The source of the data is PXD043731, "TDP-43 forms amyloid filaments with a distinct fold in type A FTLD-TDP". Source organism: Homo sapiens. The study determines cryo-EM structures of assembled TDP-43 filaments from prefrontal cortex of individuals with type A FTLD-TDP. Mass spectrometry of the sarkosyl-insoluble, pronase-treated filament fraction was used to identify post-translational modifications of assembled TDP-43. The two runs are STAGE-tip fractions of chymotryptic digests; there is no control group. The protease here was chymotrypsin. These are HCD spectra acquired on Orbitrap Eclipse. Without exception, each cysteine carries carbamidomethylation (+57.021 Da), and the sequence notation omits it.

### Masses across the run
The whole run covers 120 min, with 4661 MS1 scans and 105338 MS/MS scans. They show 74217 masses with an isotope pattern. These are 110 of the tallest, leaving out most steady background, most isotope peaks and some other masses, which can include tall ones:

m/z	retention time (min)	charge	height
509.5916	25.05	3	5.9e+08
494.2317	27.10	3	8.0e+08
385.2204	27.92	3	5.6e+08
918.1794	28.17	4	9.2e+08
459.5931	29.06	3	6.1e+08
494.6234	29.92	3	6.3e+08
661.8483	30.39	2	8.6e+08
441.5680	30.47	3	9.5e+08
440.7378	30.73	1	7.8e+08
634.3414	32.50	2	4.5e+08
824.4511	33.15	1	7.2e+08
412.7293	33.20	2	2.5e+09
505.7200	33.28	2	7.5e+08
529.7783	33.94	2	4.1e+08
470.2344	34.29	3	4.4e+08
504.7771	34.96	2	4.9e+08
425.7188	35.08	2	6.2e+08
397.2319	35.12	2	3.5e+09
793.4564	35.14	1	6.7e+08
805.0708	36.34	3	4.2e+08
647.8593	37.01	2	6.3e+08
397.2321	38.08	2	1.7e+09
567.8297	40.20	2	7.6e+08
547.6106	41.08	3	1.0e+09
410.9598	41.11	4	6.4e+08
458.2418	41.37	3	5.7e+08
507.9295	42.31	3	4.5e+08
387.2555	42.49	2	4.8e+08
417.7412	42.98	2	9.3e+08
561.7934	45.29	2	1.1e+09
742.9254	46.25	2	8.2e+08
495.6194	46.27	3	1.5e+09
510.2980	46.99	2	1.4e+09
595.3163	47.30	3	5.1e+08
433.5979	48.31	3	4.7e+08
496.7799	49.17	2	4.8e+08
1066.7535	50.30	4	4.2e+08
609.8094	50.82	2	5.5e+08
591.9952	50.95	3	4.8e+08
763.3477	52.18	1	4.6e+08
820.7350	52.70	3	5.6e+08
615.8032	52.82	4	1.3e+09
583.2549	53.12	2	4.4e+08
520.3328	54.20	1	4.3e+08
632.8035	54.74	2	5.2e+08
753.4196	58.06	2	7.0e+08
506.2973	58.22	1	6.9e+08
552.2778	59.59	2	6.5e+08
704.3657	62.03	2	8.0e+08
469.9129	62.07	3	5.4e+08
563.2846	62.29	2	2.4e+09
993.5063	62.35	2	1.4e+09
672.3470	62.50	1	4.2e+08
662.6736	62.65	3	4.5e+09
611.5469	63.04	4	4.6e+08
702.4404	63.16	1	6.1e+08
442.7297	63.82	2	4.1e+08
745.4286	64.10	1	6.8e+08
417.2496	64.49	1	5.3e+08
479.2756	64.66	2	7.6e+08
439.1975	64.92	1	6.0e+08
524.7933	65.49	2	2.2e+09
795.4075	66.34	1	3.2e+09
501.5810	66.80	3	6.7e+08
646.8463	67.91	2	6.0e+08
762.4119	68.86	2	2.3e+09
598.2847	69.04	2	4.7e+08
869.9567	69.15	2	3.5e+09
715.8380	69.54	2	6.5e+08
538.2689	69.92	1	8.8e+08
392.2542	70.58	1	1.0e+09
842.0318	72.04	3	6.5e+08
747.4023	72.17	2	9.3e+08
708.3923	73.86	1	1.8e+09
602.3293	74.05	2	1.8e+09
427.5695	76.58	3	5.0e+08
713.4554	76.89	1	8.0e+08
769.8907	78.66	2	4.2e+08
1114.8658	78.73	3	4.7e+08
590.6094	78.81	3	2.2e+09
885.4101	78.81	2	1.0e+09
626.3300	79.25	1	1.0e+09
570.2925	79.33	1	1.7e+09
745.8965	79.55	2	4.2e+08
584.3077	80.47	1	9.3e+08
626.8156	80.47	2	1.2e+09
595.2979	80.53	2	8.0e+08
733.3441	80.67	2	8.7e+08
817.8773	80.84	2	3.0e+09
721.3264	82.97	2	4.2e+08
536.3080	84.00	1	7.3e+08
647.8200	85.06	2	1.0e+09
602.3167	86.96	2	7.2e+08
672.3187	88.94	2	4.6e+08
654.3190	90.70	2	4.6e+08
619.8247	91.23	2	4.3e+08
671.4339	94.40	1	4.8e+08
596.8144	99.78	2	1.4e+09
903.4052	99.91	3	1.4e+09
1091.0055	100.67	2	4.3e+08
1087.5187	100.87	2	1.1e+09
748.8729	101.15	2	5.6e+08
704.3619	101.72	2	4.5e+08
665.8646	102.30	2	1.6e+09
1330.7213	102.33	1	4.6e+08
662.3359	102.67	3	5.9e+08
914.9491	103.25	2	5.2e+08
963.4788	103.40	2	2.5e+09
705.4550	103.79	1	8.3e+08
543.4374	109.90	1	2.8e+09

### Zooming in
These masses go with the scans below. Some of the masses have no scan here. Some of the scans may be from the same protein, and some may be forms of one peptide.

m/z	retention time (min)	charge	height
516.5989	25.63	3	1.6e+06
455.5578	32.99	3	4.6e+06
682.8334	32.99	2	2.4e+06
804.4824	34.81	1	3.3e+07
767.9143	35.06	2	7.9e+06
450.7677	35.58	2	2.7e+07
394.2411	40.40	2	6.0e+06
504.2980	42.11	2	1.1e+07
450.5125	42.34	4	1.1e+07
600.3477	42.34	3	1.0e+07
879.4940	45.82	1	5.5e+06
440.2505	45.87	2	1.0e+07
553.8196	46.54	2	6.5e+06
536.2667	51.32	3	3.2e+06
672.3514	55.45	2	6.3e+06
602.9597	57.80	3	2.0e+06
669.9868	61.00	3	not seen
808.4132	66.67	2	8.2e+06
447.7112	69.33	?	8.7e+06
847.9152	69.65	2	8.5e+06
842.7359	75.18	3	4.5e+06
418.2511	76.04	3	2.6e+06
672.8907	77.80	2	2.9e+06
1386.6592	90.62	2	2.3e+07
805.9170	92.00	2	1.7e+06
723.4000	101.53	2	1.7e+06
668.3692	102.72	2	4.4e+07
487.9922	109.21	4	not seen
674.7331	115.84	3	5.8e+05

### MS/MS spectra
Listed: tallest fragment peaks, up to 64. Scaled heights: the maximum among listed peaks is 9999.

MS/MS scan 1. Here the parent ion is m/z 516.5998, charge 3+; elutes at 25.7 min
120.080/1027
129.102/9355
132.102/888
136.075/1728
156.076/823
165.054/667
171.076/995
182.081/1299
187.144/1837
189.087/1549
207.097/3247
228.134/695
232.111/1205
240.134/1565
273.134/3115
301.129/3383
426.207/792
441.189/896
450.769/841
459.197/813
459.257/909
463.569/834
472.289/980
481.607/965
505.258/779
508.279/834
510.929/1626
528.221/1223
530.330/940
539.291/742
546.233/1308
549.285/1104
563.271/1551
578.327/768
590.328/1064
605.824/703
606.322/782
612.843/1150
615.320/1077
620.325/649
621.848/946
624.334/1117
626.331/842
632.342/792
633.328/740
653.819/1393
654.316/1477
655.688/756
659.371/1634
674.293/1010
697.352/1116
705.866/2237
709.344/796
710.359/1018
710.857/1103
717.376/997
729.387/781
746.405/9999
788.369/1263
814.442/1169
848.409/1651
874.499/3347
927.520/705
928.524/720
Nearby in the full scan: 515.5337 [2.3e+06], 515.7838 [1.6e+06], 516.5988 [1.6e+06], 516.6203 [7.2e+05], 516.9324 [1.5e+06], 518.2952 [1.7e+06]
Explained peaks:
132.10 → y1
530.33 → y4
659.37 → y5
746.41 → y6
874.50 → y7
624.33 → y11^2
705.87 → y12^2
301.13 → b2
459.20 → b4
546.23 → b5
674.29 → b6
697.35 → y12-NH3^2
441.19 → b4-H2O
528.22 → b5-H2O
273.13 → a2
510.93 → parent-NH3^3
171.08 → TS-H2O internal
189.09 → TS internal
136.08 → imm Y
Candidate peptides:
1. HYGTSQKSERELL | very high

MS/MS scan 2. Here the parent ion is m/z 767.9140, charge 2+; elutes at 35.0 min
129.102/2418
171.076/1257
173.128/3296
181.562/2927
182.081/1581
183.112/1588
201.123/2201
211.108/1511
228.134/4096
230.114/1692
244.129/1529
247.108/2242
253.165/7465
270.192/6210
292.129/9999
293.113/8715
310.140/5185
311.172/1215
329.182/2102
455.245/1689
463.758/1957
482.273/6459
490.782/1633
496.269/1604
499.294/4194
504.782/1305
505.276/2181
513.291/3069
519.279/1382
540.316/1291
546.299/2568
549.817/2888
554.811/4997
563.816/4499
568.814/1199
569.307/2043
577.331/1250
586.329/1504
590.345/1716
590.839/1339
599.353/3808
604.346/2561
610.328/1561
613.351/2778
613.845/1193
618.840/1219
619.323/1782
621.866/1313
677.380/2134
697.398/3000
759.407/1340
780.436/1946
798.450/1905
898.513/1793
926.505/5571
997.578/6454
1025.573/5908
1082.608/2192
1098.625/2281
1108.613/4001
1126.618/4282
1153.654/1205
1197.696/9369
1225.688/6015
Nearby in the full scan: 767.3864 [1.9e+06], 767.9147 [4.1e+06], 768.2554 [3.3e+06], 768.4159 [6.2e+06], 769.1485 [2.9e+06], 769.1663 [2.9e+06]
Explained peaks:
182.08 → y1
310.14 → y2
270.19 → b2
482.27 → b4
569.31 → b5
697.40 → b6
798.45 → b7
926.51 → b8
463.76 → b8^2
1025.57 → b9
513.29 → b9^2
1126.62 → b10
563.82 → b10^2
1225.69 → b11
613.35 → b11^2
677.38 → b12^2
292.13 → y2-H2O
293.11 → y2-NH3
253.17 → b2-NH3
780.44 → b7-H2O
455.25 → b8-NH3^2
504.78 → b9-NH3^2
1108.61 → b10-H2O
554.81 → b10-H2O^2
604.35 → b11-H2O^2
898.51 → a8
997.58 → a9
1098.63 → a10
1197.70 → a11
759.41 → parent-NH3^2
173.13 → VT-CO internal
183.11 → VT-H2O internal
201.12 → VT internal
228.13 → QV internal
230.11 → TQ internal
311.17 → TQV-H2O internal
329.18 → TQV internal
Candidate peptides:
1. LRPDSKTQVTVQY | very high

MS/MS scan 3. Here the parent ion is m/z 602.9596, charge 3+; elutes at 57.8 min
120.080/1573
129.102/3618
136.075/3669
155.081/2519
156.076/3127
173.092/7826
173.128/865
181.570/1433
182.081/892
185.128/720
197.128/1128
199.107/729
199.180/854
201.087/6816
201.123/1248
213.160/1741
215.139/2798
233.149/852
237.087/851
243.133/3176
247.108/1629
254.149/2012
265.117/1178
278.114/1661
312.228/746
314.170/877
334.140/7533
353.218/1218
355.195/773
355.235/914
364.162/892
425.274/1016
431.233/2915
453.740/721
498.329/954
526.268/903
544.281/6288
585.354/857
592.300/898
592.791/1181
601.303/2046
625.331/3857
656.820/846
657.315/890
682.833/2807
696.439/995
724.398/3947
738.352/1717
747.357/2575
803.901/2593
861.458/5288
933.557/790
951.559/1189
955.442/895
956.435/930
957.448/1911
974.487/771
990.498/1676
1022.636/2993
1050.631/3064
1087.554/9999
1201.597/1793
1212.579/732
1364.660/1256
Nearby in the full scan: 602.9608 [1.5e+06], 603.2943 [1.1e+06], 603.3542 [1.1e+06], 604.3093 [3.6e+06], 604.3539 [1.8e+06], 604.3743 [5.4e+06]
Explained peaks:
182.08 → y1
625.33 → y5
724.40 → y6
861.46 → y7
431.23 → y7^2
990.50 → y8
1087.55 → y9
544.28 → y9^2
1201.60 → y10
601.30 → y10^2
1364.66 → y11
682.83 → y11^2
747.36 → y12^2
803.90 → y13^2
201.09 → b2
314.17 → b3
592.30 → y10-H2O^2
592.79 → y10-NH3^2
738.35 → y12-H2O^2
173.09 → a2
173.13 → SI-CO internal
201.12 → SI internal
215.14 → EL-CO internal
243.13 → EL internal
278.11 → YN internal
364.16 → PEH internal
136.08 → imm Y
Candidate peptides:
1. AELEYNPEHVSRSIY | very high

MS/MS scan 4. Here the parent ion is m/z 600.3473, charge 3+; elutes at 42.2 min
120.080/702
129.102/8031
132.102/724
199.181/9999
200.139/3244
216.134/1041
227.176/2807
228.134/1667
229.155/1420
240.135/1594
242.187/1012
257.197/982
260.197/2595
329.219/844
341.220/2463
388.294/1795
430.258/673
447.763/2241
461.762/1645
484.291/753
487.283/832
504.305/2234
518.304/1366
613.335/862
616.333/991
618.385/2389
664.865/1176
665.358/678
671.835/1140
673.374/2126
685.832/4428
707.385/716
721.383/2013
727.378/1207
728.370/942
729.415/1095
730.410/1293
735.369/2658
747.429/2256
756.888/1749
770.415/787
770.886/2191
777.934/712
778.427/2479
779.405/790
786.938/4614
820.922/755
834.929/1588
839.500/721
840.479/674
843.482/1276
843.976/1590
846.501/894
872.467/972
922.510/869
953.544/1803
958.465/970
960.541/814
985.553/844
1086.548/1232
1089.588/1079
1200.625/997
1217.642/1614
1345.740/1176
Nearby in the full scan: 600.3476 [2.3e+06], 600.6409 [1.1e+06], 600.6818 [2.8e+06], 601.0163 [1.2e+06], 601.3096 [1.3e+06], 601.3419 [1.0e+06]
Explained peaks:
132.10 → y1
260.20 → y2
388.29 → y3
618.39 → y5
747.43 → y6
846.50 → y7
960.54 → y8
1089.59 → y9
1217.64 → y10
1345.74 → y11
673.37 → y11^2
786.94 → y13^2
843.48 → y14^2
227.18 → b2
341.22 → b3
839.50 → b7
953.54 → b8
242.19 → y2-H2O
729.42 → y6-H2O
730.41 → y6-NH3
1200.63 → y10-NH3
664.87 → y11-NH3^2
777.93 → y13-H2O^2
778.43 → y13-NH3^2
518.30 → b9-NH3^2
199.18 → a2
200.14 → IN-CO internal
228.13 → IN internal
257.20 → KK internal
484.29 → NIKQ internal
843.98 → y14^2+i
Candidate peptides:
1. LINIKQENVETEKKL | very high

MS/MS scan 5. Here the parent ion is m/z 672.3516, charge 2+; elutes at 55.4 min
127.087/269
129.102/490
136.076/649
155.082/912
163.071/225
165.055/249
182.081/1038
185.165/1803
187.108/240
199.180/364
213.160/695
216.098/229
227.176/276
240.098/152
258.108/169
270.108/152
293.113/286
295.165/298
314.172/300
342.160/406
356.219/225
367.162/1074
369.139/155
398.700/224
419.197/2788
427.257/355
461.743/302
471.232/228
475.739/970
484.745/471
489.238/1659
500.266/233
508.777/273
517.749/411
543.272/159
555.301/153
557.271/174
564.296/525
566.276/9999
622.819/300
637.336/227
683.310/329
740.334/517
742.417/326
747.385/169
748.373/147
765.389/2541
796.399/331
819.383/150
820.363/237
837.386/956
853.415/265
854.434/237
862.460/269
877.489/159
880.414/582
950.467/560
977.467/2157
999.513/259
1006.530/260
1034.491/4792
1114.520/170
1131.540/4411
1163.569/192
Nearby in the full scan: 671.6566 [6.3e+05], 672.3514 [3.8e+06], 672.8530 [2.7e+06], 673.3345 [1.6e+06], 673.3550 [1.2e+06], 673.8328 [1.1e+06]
Explained peaks:
182.08 → y1
295.17 → y2
637.34 → y5
765.39 → y6
880.41 → y7
977.47 → y8
489.24 → y8^2
1034.49 → y9
517.75 → y9^2
1131.54 → y10
566.28 → y10^2
622.82 → y11^2
213.16 → b2
747.39 → y6-H2O
1114.52 → y10-NH3
557.27 → y10-H2O^2
185.17 → a2
127.09 → PG-CO internal
155.08 → PG internal
270.11 → GPD internal
367.16 → PGPD internal
471.23 → DQRA internal
683.31 → PDQRAD internal
136.08 → imm Y
Candidate peptides:
1. VLPGPDQRADLY | very high

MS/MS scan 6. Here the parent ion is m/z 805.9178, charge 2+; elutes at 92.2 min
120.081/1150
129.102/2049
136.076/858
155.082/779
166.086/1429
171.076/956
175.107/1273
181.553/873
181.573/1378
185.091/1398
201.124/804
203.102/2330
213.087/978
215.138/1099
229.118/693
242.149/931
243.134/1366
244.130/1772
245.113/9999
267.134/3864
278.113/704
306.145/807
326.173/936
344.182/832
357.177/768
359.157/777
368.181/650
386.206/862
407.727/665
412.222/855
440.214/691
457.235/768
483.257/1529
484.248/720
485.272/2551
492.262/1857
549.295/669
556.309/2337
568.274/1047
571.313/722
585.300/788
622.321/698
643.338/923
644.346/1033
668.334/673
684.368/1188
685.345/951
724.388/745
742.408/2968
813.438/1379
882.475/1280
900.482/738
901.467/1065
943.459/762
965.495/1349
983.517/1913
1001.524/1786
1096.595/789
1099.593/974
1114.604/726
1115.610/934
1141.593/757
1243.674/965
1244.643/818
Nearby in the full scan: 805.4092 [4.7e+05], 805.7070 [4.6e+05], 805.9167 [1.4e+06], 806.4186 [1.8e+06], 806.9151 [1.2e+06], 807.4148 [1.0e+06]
Explained peaks:
166.09 → y1
267.13 → y2
368.18 → y3
386.21 → b4
485.27 → b5
556.31 → b6
643.34 → b7
742.41 → b8
813.44 → b9
900.48 → b10
1001.52 → b11
1114.60 → b12
622.32 → b13^2
724.39 → b8-H2O
882.48 → b10-H2O
983.52 → b11-H2O
492.26 → b11-H2O^2
1096.60 → b12-H2O
549.30 → b12-NH3^2
326.17 → TLE-H2O internal
344.18 → TLE internal
120.08 → imm F
1115.61 → b12+i
Candidate peptides:
1. AADKVASVASTLETTF | very high

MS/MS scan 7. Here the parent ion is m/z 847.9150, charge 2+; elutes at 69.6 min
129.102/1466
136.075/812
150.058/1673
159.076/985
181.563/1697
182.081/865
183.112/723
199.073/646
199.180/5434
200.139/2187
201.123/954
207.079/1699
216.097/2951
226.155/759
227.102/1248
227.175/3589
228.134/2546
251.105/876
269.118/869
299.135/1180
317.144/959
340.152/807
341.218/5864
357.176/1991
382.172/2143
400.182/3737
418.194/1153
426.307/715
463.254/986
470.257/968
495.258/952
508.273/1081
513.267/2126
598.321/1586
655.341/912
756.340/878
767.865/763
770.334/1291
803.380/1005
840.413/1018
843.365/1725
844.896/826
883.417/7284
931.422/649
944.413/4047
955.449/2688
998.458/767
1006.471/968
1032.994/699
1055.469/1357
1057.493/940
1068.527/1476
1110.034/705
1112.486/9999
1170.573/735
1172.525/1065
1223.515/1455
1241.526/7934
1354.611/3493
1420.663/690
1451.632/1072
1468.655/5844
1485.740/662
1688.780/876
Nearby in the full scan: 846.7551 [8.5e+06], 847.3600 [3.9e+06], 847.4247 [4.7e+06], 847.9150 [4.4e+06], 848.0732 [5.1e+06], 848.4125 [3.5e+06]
Explained peaks:
182.08 → y1
770.33 → y6
883.42 → y7
1055.47 → y9
1112.49 → y10
1241.53 → y11
1354.61 → y12
1468.66 → y13
227.18 → b2
341.22 → b3
251.11 → y2-H2O
1223.52 → y11-H2O
1451.63 → y13-NH3
199.18 → a2
200.14 → IN-CO internal
228.13 → IN internal
357.18 → NLE internal
470.26 → INLE internal
136.08 → imm Y
Candidate peptides:
1. LINLEGGDIREESSY | very high

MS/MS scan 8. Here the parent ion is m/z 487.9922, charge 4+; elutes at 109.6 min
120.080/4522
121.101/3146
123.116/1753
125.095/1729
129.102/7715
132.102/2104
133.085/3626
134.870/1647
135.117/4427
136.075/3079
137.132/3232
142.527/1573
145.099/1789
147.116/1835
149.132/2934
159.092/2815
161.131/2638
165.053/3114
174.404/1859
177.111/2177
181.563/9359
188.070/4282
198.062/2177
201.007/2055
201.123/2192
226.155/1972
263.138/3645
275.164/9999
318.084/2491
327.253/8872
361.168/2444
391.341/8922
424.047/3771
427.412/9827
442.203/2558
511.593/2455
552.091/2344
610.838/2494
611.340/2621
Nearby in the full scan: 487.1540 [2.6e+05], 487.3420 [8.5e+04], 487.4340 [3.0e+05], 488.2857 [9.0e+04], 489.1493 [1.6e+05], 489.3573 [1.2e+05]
Explained peaks: none
Candidate peptides: unidentified

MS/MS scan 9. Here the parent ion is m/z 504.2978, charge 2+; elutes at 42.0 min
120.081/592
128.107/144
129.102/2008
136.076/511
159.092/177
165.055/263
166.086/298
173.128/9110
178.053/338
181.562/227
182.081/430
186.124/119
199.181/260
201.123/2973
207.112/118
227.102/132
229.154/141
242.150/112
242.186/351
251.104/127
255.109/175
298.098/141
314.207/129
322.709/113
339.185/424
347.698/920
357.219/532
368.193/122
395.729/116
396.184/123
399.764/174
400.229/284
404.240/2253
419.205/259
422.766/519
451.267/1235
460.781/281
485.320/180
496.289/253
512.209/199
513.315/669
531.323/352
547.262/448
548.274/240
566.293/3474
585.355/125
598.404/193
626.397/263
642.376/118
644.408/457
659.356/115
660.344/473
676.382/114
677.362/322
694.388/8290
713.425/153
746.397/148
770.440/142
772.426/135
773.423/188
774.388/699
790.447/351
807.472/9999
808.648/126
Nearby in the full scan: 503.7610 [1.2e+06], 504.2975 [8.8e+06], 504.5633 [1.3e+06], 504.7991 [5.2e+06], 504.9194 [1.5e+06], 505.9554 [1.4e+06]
Explained peaks:
182.08 → y1
451.27 → y3
566.29 → y4
694.39 → y5
347.70 → y5^2
807.47 → y6
404.24 → y6^2
460.78 → y7^2
201.12 → b2
314.21 → b3
713.43 → b6
357.22 → b6^2
676.38 → y5-H2O
677.36 → y5-NH3
339.19 → y5-NH3^2
790.45 → y6-NH3
395.73 → y6-NH3^2
173.13 → a2
242.19 → IK internal
400.23 → KDR internal
513.32 → IKDR internal
136.08 → imm Y
Candidate peptides:
1. SIIKDRLY | very high

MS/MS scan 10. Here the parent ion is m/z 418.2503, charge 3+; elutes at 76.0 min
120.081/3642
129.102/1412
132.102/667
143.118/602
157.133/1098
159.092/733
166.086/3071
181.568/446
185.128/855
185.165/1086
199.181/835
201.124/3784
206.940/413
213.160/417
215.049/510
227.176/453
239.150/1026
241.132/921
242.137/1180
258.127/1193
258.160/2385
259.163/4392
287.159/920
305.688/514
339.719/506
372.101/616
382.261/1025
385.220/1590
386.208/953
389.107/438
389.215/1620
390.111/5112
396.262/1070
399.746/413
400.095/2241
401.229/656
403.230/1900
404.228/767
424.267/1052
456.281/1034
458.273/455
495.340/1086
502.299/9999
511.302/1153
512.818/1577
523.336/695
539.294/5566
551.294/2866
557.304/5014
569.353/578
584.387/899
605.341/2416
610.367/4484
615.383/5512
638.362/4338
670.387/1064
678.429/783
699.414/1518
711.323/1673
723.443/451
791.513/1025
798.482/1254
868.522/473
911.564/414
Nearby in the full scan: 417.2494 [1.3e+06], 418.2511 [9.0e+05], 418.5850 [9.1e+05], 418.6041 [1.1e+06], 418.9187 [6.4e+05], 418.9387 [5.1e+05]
Explained peaks:
132.10 → y1
403.23 → y3
502.30 → y4
615.38 → y5
868.52 → y8
512.82 → y9^2
569.35 → y10^2
385.22 → b3
539.29 → b5
638.36 → b6
386.21 → y3-NH3
201.12 → a2
511.30 → a5
610.37 → a6
424.27 → LRPG internal
Candidate peptides:
1. DLRPGVIVRDL | very high

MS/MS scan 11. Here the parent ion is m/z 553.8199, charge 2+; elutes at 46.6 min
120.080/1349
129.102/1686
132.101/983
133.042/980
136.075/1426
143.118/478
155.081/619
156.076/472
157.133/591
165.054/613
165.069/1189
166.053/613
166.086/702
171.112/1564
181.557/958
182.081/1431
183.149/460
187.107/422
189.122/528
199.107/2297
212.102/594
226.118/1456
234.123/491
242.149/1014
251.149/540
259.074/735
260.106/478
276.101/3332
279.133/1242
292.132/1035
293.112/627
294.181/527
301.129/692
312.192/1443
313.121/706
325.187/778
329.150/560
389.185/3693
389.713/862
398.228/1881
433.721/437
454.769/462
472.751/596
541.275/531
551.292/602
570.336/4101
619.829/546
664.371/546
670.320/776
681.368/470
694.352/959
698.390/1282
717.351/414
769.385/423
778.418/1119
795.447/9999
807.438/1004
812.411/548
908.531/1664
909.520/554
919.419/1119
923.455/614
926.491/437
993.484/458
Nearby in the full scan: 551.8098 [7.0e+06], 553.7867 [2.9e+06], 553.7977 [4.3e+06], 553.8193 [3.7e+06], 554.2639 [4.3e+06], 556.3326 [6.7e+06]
Explained peaks:
132.10 → y1
570.34 → y5
698.39 → y6
795.45 → y7
398.23 → y7^2
908.53 → y8
454.77 → y8^2
199.11 → b2
312.19 → b3
681.37 → y6-NH3
778.42 → y7-NH3
389.71 → y7-NH3^2
294.18 → b3-H2O
171.11 → a2
Candidate peptides:
1. TPLPQPNRAL | very high

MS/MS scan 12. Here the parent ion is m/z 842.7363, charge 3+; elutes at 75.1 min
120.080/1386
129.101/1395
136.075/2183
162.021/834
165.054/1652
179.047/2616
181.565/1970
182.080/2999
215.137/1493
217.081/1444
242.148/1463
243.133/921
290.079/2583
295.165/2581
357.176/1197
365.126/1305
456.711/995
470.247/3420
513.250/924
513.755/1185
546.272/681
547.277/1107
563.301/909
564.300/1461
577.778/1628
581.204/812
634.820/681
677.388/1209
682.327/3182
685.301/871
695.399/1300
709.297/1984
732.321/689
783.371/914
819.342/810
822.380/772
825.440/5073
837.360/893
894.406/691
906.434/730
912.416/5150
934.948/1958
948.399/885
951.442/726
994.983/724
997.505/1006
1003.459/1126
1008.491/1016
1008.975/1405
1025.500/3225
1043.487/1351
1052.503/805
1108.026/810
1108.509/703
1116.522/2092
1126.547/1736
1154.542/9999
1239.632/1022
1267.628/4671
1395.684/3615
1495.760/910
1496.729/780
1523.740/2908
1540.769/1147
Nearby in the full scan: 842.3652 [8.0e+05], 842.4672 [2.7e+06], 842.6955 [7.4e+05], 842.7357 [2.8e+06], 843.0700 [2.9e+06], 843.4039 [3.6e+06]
Explained peaks:
182.08 → y1
295.17 → y2
1003.46 → y8
470.25 → b4
682.33 → b6
783.37 → b7
912.42 → b8
456.71 → b8^2
1025.50 → b9
513.25 → b9^2
1154.54 → b10
577.78 → b10^2
1267.63 → b11
1395.68 → b12
1523.74 → b13
906.43 → b15^2
934.95 → b16^2
1008.49 → b17^2
1116.52 → b19^2
894.41 → b8-H2O
1043.49 → b18-NH3^2
997.51 → a9
1126.55 → a10
1239.63 → a11
215.14 → EL-CO internal
217.08 → DT internal
242.15 → IQ internal
243.13 → EL internal
365.13 → CGF internal
685.30 → PDTELE internal
120.08 → imm F
136.08 → imm Y
513.76 → b9^2+i
Candidate peptides:
1. GRQQPDTELEIQQKCGFSELY | very high

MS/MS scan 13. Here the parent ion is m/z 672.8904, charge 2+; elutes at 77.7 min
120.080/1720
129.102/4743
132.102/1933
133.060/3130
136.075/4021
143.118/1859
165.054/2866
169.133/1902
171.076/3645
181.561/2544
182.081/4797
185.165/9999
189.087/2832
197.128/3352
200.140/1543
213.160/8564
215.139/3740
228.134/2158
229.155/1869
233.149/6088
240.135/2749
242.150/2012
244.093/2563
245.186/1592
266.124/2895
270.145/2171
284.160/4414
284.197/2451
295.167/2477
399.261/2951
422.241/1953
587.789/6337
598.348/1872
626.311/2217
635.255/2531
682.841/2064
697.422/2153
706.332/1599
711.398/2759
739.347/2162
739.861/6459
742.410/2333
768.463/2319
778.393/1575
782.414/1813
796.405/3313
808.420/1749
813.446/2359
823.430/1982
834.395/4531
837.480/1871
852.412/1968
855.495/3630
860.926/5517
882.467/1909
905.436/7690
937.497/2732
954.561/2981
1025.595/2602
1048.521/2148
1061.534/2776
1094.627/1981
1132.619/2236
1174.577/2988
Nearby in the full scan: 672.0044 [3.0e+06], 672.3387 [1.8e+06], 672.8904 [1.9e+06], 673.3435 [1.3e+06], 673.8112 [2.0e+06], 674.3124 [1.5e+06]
Explained peaks:
132.10 → y1
233.15 → y2
1132.62 → y12
213.16 → b2
284.20 → b3
697.42 → b7
768.46 → b8
855.50 → b9
954.56 → b10
1025.60 → b11
215.14 → y2-H2O
837.48 → b9-H2O
1094.63 → b12-H2O
185.17 → a2
Candidate peptides:
1. VLAADKVASVASTL | very high

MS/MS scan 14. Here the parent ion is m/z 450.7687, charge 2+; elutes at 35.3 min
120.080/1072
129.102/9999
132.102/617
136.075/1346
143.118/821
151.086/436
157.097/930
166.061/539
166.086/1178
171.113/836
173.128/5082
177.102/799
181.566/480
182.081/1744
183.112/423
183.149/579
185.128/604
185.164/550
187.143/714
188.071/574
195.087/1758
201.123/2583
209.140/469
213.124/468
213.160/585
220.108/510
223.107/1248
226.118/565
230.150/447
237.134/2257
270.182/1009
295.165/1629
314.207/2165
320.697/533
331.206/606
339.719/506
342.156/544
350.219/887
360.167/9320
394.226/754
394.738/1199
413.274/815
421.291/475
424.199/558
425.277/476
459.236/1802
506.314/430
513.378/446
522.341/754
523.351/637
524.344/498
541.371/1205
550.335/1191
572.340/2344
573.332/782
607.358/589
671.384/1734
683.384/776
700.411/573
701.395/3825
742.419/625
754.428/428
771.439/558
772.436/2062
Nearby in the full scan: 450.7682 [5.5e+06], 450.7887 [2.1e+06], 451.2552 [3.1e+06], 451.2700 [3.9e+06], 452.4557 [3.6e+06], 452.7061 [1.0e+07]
Explained peaks:
166.09 → y1
223.11 → y2
360.17 → y3
459.24 → y4
671.38 → y6
772.44 → y7
230.15 → b2
541.37 → b5
339.72 → b6^2
342.16 → y3-H2O
754.43 → y7-H2O
213.12 → b2-NH3
425.28 → b4-NH3
524.34 → b5-NH3
331.21 → b6-NH3^2
513.38 → a5
314.21 → TVI internal
350.22 → IVH internal
413.27 → TVIV internal
120.08 → imm F
Candidate peptides:
1. KTVIVHGF | very high

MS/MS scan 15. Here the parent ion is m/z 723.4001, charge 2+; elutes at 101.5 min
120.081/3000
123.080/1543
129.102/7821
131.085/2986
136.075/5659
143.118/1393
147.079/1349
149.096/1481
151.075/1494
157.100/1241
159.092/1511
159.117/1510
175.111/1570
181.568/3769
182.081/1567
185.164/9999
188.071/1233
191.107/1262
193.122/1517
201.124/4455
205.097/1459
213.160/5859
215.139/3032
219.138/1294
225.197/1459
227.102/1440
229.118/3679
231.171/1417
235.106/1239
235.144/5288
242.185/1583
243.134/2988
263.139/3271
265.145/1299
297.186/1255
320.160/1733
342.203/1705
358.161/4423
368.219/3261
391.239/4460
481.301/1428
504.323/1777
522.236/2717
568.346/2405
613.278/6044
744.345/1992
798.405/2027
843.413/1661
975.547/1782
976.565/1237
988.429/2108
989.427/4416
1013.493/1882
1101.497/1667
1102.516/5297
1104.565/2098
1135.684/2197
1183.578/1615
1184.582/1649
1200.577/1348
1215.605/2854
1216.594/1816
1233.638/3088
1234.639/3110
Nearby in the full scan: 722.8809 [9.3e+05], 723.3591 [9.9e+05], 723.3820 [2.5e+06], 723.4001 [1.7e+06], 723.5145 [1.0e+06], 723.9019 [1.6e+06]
Explained peaks:
263.14 → y2
391.24 → y3
504.32 → y4
975.55 → y9
1233.64 → y11
213.16 → b2
342.20 → b3
744.35 → b7
843.41 → b8
1216.59 → y11-NH3
185.16 → a2
1234.64 → y11+i
Candidate peptides:
1. VLEEGTDVVIKML | very high

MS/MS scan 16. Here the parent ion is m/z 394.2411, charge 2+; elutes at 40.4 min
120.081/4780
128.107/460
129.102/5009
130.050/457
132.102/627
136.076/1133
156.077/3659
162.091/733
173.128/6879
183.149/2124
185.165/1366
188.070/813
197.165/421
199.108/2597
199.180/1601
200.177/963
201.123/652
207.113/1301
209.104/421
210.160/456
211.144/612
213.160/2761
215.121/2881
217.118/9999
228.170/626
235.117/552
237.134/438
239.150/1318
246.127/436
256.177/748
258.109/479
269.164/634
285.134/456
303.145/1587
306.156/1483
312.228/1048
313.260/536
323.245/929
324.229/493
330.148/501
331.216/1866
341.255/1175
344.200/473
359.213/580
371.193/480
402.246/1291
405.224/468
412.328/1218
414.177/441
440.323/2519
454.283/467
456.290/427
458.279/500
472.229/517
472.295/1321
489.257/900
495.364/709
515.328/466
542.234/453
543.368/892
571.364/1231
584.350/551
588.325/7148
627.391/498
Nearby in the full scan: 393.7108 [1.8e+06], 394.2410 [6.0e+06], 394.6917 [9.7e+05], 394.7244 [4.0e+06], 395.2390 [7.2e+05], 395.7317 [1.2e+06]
Explained peaks:
217.12 → y2
228.17 → b2
341.26 → b3
440.32 → b4
571.36 → b5
199.11 → y2-H2O
330.15 → y3-H2O
210.16 → b2-H2O
211.14 → b2-NH3
323.25 → b3-H2O
324.23 → b3-NH3
200.18 → a2
313.26 → a3
412.33 → a4
543.37 → a5
312.23 → VIV internal
344.20 → IVM internal
Candidate peptides:
1. KVIVMPT | high

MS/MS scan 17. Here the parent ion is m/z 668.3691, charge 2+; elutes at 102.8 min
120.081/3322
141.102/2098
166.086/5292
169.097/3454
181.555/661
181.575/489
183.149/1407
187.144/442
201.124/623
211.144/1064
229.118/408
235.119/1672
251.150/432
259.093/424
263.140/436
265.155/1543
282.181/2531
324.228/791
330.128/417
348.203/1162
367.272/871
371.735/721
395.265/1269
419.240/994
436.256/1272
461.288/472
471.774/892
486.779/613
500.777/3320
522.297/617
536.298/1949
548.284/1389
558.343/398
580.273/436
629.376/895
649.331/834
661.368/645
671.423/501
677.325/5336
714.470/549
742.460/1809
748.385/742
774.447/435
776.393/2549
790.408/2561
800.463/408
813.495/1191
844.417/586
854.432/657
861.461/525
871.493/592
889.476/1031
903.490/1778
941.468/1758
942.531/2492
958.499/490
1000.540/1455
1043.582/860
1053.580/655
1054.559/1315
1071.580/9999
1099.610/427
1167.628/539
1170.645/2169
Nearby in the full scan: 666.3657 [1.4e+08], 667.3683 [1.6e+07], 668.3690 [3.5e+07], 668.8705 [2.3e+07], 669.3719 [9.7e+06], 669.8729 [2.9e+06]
Explained peaks:
166.09 → y1
265.16 → y2
844.42 → y7
941.47 → y8
1054.56 → y9
1167.63 → y10
169.10 → b2
282.18 → b3
395.27 → b4
629.38 → b6
742.46 → b7
371.74 → b7^2
813.50 → b8
942.53 → b9
471.77 → b9^2
1071.58 → b10
536.30 → b10^2
1170.65 → b11
1053.58 → b10-H2O
141.10 → a2
367.27 → a4
714.47 → a7
1043.58 → a10
183.15 → PI-CO internal
201.12 → EV-CO internal
211.14 → PI internal
229.12 → EV internal
235.12 → PH internal
251.15 → HL internal
259.09 → EE internal
324.23 → PIL internal
330.13 → AEE internal
348.20 → LPH internal
419.24 → PHLA internal
461.29 → ILPH internal
548.28 → PHLAE internal
558.34 → PILPH internal
671.42 → PILPHL internal
677.33 → PHLAEE internal
120.08 → imm F
Candidate peptides:
1. APILPHLAEEVF | very high

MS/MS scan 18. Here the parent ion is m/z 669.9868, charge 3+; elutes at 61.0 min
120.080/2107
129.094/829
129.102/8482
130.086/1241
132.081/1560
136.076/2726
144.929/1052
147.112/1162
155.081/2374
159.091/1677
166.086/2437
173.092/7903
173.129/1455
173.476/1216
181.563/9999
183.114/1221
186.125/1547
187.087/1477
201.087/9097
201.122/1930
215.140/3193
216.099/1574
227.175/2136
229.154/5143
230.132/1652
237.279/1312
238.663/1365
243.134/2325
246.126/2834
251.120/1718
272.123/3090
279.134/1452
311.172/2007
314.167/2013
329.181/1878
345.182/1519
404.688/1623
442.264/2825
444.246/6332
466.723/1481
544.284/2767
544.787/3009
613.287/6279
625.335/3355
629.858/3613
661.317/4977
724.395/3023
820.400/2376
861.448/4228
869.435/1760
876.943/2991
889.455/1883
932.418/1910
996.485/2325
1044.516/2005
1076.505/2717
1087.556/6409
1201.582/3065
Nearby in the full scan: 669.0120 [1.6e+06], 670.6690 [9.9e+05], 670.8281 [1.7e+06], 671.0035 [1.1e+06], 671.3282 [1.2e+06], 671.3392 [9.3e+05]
Explained peaks:
625.34 → y5
724.40 → y6
861.45 → y7
1087.56 → y9
544.28 → y9^2
1201.58 → y10
201.09 → b2
272.12 → b3
173.09 → a2
136.08 → imm Y
544.79 → y9^2+i
Candidate peptides:
1. AEAELEYNPEHVSRSIY picked at isotope +1 | high

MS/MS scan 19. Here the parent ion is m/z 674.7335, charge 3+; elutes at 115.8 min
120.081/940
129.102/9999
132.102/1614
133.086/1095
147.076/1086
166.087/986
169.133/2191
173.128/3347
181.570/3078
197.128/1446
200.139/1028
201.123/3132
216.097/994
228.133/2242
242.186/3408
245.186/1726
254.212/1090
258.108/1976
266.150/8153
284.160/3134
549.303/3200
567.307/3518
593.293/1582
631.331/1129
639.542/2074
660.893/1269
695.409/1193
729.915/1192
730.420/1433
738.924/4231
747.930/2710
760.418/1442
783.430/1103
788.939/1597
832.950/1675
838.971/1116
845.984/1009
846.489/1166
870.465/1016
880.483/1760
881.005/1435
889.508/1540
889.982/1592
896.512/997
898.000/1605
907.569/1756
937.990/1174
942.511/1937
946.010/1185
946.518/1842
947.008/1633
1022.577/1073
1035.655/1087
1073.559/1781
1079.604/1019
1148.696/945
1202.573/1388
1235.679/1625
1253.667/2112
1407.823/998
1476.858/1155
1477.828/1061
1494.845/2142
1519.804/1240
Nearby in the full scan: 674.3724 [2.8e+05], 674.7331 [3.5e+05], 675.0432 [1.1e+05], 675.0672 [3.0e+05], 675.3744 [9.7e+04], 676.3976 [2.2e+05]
Explained peaks:
132.10 → y1
245.19 → y2
242.19 → b2
1035.66 → b10
660.89 → b13^2
1407.82 → b14
1494.85 → b15
747.93 → b15^2
845.98 → b17^2
889.51 → b18^2
695.41 → b14-H2O^2
1477.83 → b15-NH3
738.92 → b15-H2O^2
266.15 → SPV-H2O internal
284.16 → SPV internal
846.49 → b17^2+i
Candidate peptides:
1. LKPSPKLASLIDGSSPVSIL | high

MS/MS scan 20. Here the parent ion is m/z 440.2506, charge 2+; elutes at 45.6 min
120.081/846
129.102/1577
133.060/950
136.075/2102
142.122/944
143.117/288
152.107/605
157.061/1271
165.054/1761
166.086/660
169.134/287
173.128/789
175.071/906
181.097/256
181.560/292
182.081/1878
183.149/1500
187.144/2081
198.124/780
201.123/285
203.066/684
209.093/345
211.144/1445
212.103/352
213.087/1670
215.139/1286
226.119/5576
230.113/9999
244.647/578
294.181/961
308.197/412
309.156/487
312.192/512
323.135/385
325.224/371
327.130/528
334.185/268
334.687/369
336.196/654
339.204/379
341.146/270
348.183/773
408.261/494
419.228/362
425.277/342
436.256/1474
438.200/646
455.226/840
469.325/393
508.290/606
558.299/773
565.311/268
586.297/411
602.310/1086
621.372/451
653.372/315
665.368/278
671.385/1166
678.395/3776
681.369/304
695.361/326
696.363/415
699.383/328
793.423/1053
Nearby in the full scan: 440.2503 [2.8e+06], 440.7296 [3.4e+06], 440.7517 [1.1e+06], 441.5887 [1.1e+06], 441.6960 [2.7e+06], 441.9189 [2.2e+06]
Explained peaks:
133.06 → y1
230.11 → y2
455.23 → y4
665.37 → y6
215.14 → b2
312.19 → b3
425.28 → b4
212.10 → y2-H2O
213.09 → y2-NH3
341.15 → y3-NH3
438.20 → y4-NH3
294.18 → b3-H2O
187.14 → a2
308.20 → PLP internal
339.20 → LPQ internal
436.26 → PLPQ internal
Candidate peptides:
1. LTPLPQPN | very high

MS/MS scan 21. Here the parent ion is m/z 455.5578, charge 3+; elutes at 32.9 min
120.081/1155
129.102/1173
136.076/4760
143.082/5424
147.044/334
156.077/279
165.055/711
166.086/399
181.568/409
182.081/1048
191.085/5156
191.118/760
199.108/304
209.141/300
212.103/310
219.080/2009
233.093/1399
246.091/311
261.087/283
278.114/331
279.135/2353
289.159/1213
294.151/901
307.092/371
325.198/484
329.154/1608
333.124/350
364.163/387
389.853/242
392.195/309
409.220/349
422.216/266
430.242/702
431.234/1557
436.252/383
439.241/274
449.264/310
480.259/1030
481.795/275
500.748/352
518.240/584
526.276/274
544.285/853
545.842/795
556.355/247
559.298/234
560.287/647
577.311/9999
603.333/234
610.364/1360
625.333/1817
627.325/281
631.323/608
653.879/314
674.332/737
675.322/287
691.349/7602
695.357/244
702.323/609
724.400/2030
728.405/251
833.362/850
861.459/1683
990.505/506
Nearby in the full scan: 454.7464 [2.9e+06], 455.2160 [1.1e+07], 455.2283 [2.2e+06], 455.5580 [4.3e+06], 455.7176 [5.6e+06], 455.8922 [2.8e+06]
Compared with scan 3, this peptide measures about 442.21 Da lighter. The peaks in common include scan 3's y1, y5, y6, y7, y7^2, y8 and y9^2.
Explained peaks:
182.08 → y1
625.33 → y5
724.40 → y6
861.46 → y7
431.23 → y7^2
990.51 → y8
544.29 → y9^2
278.11 → b2
261.09 → b2-NH3
364.16 → PEH internal
430.24 → VSRS internal
136.08 → imm Y
Candidate peptides:
1. YNPEHVSRSIY | very high

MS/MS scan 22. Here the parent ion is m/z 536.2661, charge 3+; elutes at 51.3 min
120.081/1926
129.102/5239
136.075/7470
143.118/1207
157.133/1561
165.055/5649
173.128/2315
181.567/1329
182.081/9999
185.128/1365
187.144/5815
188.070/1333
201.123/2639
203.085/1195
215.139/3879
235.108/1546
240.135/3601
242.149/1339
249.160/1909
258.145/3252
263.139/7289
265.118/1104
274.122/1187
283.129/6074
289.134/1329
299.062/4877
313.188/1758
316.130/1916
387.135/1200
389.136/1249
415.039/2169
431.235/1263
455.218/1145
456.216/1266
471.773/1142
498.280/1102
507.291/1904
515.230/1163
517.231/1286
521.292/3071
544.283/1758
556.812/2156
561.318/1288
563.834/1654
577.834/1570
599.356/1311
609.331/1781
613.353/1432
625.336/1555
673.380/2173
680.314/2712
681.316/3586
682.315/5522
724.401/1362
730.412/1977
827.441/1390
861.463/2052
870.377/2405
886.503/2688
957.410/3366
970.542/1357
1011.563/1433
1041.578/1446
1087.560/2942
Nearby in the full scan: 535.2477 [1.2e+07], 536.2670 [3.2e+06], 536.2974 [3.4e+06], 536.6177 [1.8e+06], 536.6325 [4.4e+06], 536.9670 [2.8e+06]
Relative to scan 3, this peptide measures about 200.08 Da lighter. Shared peaks include scan 3's y1, y5, y6, y7, y7^2, y9 and y9^2.
Explained peaks:
182.08 → y1
625.34 → y5
724.40 → y6
861.46 → y7
431.24 → y7^2
1087.56 → y9
544.28 → y9^2
215.14 → a2
136.08 → imm Y
Candidate peptides:
1. LEYNPEHVSRSIY | high

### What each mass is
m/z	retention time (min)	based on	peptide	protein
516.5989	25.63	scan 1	HYGTSQKSERELL	MAT2A
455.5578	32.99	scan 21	YNPEHVSRSIY	IARS2
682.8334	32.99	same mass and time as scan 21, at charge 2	YNPEHVSRSIY	IARS2
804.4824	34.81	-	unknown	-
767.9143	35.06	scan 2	LRPDSKTQVTVQY	MAT2A (or a close relative)
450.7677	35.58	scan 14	KTVIVHGF	IARS2
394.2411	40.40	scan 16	KVIVMPT	IARS2
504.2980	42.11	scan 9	SIIKDRLY	IARS2
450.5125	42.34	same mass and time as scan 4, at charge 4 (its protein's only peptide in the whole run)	LINIKQENVETEKKL	KIF5C (rests on one peptide)
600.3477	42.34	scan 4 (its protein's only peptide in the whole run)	LINIKQENVETEKKL	KIF5C (rests on one peptide)
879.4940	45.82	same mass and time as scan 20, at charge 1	LTPLPQPN	MGST1
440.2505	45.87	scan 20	LTPLPQPN	MGST1
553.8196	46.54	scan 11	TPLPQPNRAL	MGST1
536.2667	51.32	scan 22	LEYNPEHVSRSIY	IARS2
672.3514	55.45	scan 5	VLPGPDQRADLY	IARS2
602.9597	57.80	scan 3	AELEYNPEHVSRSIY	IARS2
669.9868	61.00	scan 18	AEAELEYNPEHVSRSIY picked at isotope +1	IARS2
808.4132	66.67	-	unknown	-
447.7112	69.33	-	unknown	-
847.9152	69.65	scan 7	LINLEGGDIREESSY	IARS2
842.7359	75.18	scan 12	GRQQPDTELEIQQKCGFSELY	IARS2
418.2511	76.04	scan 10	DLRPGVIVRDL	MAT2A (or a close relative)
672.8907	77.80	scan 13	VLAADKVASVASTL	IARS2
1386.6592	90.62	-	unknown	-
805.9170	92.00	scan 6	AADKVASVASTLETTF	IARS2
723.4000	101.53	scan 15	VLEEGTDVVIKML	IARS2
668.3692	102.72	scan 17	APILPHLAEEVF	IARS2
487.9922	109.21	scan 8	unknown	-
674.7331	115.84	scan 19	LKPSPKLASLIDGSSPVSIL	IARS2

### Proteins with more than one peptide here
- Scans 1, 2 and 10: 3 peptides of S-adenosylmethionine synthase isoform type-2 (MAT2A, P31153). These scans cover residues 176-188, 334-346 and 354-364 of its 395 residues. 2 of the peptides could also come from a close relative.
- Scans 3, 5, 6, 7, 9, 12, 13, 14, 15, 16, 17, 18, 19, 21 and 22: 15 peptides of Isoleucine--tRNA ligase, mitochondrial (IARS2, Q9NSE4). These scans cover residues 77-97, 254-270, 276-295, 331-348, 435-447, 610-621, 649-656, 800-807, 835-846 and 961-982 of its 1012 residues.
- Scans 11 and 20: 2 peptides of Microsomal glutathione S-transferase 1 (MGST1, P10620). These scans cover residues 122-132 of its 155 residues.